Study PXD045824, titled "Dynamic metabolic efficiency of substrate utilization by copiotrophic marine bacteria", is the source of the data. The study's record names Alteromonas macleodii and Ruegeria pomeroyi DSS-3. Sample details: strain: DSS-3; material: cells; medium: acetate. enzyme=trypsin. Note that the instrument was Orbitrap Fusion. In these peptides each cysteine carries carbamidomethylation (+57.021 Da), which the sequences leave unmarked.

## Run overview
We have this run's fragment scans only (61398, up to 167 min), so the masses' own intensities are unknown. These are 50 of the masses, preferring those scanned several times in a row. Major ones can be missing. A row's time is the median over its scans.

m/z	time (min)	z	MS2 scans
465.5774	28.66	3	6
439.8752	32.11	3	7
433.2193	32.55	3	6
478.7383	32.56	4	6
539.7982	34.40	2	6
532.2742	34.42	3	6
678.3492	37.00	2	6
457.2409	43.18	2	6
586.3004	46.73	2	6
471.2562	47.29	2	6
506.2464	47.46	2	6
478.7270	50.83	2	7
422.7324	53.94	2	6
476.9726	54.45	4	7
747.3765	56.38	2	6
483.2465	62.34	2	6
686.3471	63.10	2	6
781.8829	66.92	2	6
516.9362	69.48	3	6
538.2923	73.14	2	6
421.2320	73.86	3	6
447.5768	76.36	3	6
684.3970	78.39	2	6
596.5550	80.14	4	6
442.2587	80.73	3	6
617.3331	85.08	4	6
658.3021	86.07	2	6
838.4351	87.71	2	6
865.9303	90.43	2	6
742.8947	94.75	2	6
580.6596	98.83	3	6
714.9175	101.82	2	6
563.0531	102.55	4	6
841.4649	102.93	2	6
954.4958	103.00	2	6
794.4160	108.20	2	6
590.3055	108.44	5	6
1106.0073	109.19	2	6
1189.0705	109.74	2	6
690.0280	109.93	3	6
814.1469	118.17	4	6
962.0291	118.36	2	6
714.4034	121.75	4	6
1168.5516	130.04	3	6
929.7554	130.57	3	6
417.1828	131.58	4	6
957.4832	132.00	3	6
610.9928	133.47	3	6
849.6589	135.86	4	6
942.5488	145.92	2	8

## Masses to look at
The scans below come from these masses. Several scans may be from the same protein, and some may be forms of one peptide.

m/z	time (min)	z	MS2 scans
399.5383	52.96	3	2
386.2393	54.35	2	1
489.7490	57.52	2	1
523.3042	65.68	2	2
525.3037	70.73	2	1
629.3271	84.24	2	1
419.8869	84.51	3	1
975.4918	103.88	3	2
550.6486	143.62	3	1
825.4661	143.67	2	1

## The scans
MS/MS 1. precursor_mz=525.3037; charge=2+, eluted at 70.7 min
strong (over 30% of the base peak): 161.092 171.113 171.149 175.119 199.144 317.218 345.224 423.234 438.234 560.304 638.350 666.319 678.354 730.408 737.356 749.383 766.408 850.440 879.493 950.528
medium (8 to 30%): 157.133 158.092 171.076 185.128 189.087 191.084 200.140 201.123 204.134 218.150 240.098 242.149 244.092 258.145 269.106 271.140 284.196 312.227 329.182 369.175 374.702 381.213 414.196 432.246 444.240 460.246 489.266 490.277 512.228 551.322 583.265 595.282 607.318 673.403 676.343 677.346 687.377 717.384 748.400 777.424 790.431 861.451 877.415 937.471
Interpretation: VALQSLGYAK
How sure: 99%
Protein: Propionate--CoA ligase (prpE, Q5LPB4)
Annotated peaks:
mz,ion
638.35,y6
171.11,b2
879.49,y8
749.38,y7-NH3
766.41,y7
438.23,y4
950.53,y9
218.15,y2
551.32,y5
381.21,y3
284.20,b3
748.40,y7-H2O
201.12,y2-NH3
329.18,internal-LQS
200.14,y2-H2O
258.15,internal-SLG
374.70,y7-H2O²⁺
Apparently also in the isolation window: VVIAAGDTFR, 2+, precursor 524.79. Ions: y1 175.12, b2 199.14, b3 312.23, y3 423.23, y5 595.28, y6 666.32, y7 737.36, y8 850.44

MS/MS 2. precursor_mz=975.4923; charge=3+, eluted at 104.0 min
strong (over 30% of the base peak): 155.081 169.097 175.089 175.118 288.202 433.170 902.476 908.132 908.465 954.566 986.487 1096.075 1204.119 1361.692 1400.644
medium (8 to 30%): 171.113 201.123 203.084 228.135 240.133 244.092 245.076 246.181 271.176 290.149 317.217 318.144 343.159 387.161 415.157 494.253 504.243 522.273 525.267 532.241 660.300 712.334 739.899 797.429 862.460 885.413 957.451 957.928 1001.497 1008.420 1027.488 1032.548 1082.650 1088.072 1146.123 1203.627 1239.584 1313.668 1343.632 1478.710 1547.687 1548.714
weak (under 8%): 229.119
Interpretation: AMPGYDVQILDEGGHQMKPGELGAIAVK
How sure: 90%
Protein: Propionate--CoA ligase (prpE, Q5LPB4)
Annotated peaks:
mz,ion
433.17,internal-PGYD
908.47,y26³⁺ isotope
954.57,y10
175.09,a2
908.13,y26³⁺
1361.69,y26²⁺
1096.08,y21²⁺
318.14,internal-PGY
532.24,internal-PGYDV
957.45,b9-H2O
246.18,y2
203.08,b2
660.30,internal-PGYDVQ
1082.65,y11
317.22,y3
525.27,internal-PGELGA
244.09,internal-EGG
343.16,internal-DVQ

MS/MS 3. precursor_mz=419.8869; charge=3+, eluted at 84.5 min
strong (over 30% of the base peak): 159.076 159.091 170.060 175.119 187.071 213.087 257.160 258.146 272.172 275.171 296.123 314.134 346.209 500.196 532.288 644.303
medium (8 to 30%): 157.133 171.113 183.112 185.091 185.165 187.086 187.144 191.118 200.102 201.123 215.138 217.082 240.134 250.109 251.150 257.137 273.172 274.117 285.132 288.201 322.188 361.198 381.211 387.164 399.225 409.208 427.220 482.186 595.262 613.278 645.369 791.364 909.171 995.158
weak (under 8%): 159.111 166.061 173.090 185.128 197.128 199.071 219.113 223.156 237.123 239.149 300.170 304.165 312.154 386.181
Interpretation: ADPDTIIWAQK
How sure: 99%
Protein: Propionate--CoA ligase (prpE, Q5LPB4)
Annotated peaks:
mz,ion
314.13,internal-PDT
532.29,y4
296.12,internal-PDT-H2O
159.09,imm W
258.15,y2-NH3
346.21,y3
159.08,a2
500.20,b5
187.07,b2
275.17,y2
257.16,y2-H2O
645.37,y5
427.22,internal-PDTI
613.28,b6
482.19,b5-H2O
595.26,b6-H2O
386.18,internal-WAQ

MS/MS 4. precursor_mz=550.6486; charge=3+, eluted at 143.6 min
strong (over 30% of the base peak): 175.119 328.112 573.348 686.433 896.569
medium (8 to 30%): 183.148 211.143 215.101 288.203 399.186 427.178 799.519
Interpretation: VDLPDDVPLLWVLR
How sure: 99%
Protein: Isoquinoline 1-oxidoreductase, alpha subunit (iorA, Q5LPM2)
Annotated peaks:
mz,ion
573.35,y4
328.11,internal-PDD
896.57,y7
686.43,y5
175.12,y1
288.20,y2
183.15,internal-LP-CO
799.52,y6
427.18,internal-PDDV
215.10,b2
211.14,internal-LP

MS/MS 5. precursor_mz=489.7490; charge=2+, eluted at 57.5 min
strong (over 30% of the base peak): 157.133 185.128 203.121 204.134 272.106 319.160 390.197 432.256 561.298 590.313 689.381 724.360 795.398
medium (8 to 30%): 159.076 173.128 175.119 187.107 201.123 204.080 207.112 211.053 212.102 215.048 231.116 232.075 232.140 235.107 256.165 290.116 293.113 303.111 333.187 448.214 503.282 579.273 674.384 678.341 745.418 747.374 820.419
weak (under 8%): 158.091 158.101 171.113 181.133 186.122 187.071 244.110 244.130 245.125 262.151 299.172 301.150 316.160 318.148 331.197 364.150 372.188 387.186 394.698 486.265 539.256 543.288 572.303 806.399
Interpretation: GTMVSIADGK
How sure: 99%
Protein: Propionate--CoA ligase (prpE, Q5LPB4)
Annotated peaks:
mz,ion
590.31,y6
204.13,y2
689.38,y7
272.11,b3-H2O
390.20,y4
319.16,y3
187.11,y2-NH3
503.28,y5
159.08,b2
820.42,y8
290.12,b3
372.19,y4-H2O
186.12,y2-H2O
572.30,y6-H2O
301.15,y3-H2O
387.19,internal-SIAD
318.15,internal-MVS
Apparently also in the isolation window: ALAYEVASR, 2+, precursor 490.26. Ions: y1 175.12, b2 185.13, b3 256.17, y2 262.15, y3 333.19, y4 432.26, y5 561.30, y6 724.36, y7 795.40

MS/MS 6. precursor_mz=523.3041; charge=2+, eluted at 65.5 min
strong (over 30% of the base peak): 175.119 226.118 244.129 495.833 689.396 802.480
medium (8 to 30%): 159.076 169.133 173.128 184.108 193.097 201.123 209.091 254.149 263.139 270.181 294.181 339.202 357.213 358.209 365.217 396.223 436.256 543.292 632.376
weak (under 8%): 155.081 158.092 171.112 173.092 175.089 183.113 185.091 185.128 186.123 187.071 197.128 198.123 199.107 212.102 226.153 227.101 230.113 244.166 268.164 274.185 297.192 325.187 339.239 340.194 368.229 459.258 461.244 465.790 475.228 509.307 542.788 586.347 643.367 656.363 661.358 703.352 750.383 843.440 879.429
Interpretation: DKIGPVAAFK
How sure: 99%
Protein: Propionate--CoA ligase (prpE, Q5LPB4)
Annotated peaks:
mz,ion
689.40,y7
226.12,b2-H2O
802.48,y8
244.13,b2
339.20,b3-H2O
357.21,b3
632.38,y6
436.26,y4
294.18,y2
396.22,b4-H2O
365.22,y3
254.15,internal-GPV
169.13,internal-PV-CO
325.19,internal-GPVA
197.13,internal-PV
155.08,internal-GP
465.79,y9²⁺
227.10,b2-NH3
268.16,y5²⁺
171.11,internal-IG

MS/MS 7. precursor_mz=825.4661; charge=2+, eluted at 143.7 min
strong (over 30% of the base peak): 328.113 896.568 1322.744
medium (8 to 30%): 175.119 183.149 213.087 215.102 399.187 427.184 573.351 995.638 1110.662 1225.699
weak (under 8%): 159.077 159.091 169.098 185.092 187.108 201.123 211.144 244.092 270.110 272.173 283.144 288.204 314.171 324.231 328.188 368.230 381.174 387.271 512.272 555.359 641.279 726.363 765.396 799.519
The same neutral mass as scan 4, in a different charge state and at about the same time. Recurring here: that scan's b2, y1, y2, y4, y6 and y7.
Interpretation: VDLPDDVPLLWVLR
How sure: 99%
Protein: Isoquinoline 1-oxidoreductase, alpha subunit (iorA, Q5LPM2)
Annotated peaks:
mz,ion
896.57,y7
328.11,internal-PDD
1322.74,y11
427.18,internal-PDDV
995.64,y8
215.10,b2
175.12,y1
573.35,y4
1225.70,y10
1110.66,y9
213.09,internal-PD
183.15,internal-LP-CO
211.14,internal-LP
387.27,y3
187.11,a2
799.52,y6
185.09,internal-PD-CO
328.19,b3
288.20,y2
324.23,internal-PLL
159.09,imm W

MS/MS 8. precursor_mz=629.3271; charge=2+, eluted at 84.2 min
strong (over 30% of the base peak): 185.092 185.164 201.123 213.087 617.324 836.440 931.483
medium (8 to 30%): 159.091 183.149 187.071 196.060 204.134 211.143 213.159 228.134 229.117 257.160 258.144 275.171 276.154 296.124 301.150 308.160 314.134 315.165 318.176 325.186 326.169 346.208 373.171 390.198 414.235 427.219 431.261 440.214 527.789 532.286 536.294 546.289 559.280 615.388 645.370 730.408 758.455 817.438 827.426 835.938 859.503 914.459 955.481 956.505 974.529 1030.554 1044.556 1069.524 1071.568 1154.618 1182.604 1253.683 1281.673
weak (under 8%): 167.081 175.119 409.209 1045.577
The same neutral mass as scan 3, in a different charge state and at about the same time. Shared peaks include that scan's b2, y2, y3, y4 and y5.
Interpretation: ADPDTIIWAQK
How sure: 99%
Protein: Propionate--CoA ligase (prpE, Q5LPB4)
Annotated peaks:
mz,ion
532.29,y4
645.37,y5
258.14,y2-NH3
159.09,imm W
974.53,y8
346.21,y3
536.29,y9²⁺
859.50,y7
275.17,y2
758.46,y6
257.16,y2-H2O
187.07,b2
Apparently also in the isolation window: DPINSLADLNGK, 2+, precursor 628.83. Ions: y2 204.13, b2 213.09, y3 318.18, b3 326.17, y4 431.26, b4 440.21, y5 546.29, y6 617.32, y7 730.41, y8 817.44, y9 931.48

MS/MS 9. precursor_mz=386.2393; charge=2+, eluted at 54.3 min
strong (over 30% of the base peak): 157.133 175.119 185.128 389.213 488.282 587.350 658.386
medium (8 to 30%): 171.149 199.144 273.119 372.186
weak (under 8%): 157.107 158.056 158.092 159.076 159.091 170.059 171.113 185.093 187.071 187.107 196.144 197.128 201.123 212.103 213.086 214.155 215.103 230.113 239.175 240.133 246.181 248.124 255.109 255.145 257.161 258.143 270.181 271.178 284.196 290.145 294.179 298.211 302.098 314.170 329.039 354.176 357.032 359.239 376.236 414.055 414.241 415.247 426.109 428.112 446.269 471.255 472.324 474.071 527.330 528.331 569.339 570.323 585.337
Interpretation: LAVVVDR
How sure: 99%
Protein: Propionate--CoA ligase (prpE, Q5LPB4)
Annotated peaks:
mz,ion
587.35,y5
488.28,y4
175.12,y1
389.21,y3
157.13,a2
185.13,b2
658.39,y6
171.15,internal-VV-CO
273.12,y2-NH3
199.14,internal-VV
372.19,y3-NH3
290.15,y2
284.20,b3
158.09,y1-NH3
171.11,internal-AV
270.18,internal-AVV
471.26,y4-NH3
570.32,y5-NH3
215.10,internal-VD
314.17,internal-VVD
157.11,y1-H2O
294.18,y5²⁺
298.21,internal-VVV
187.11,internal-VD-CO
569.34,y5-H2O

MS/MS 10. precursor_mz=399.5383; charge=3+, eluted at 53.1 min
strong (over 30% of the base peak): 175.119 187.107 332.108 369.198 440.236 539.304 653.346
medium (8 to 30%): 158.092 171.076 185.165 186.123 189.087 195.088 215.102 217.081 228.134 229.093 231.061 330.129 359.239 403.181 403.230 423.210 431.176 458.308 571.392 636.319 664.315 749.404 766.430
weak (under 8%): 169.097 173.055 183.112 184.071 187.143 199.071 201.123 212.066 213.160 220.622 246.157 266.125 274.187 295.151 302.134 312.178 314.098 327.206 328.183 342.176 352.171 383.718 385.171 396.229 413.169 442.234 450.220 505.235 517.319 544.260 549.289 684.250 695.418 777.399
Interpretation: TDDVINVAGHR
How sure: 99%
Protein: Propionate--CoA ligase (prpE, Q5LPB4)
Annotated peaks:
mz,ion
440.24,y4
653.35,y6
369.20,y3
175.12,y1
332.11,b3
187.11,internal-DV-CO
539.30,y5
217.08,b2
766.43,y7
431.18,b4
189.09,a2
215.10,internal-DV
228.13,internal-IN
403.18,a4
330.13,internal-DDV
636.32,y6-NH3
231.06,internal-DD
158.09,y1-NH3
185.17,internal-VI-CO
749.40,y7-NH3
195.09,internal-GH
423.21,y4-NH3
314.10,b3-H2O
312.18,y2
352.17,y3-NH3
295.15,y2-NH3
544.26,b5
413.17,b4-H2O
213.16,internal-VI
383.72,y7²⁺
220.62,y4²⁺
266.13,internal-AGH
199.07,b2-H2O
342.18,internal-NVAG
328.18,internal-DVI

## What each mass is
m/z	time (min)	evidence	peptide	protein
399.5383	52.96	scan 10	TDDVINVAGHR	prpE
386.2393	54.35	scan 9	LAVVVDR	prpE
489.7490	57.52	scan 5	GTMVSIADGK	prpE
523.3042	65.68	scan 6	DKIGPVAAFK	prpE
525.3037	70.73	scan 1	VALQSLGYAK	prpE
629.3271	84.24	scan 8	ADPDTIIWAQK	prpE
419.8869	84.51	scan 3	ADPDTIIWAQK	prpE
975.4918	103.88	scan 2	AMPGYDVQILDEGGHQMKPGELGAIAVK	prpE
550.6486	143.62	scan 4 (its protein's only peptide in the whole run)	VDLPDDVPLLWVLR	iorA (rests on one peptide)
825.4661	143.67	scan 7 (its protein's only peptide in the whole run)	VDLPDDVPLLWVLR	iorA (rests on one peptide)

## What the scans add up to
- Scans 1, 2, 3, 5, 6, 8, 9 and 10: 7 peptides of Propionate--CoA ligase (prpE, Q5LPB4). These scans cover residues 368-378, 417-444, 494-504, 564-580, 592-601 and 620-629 of its 629 residues.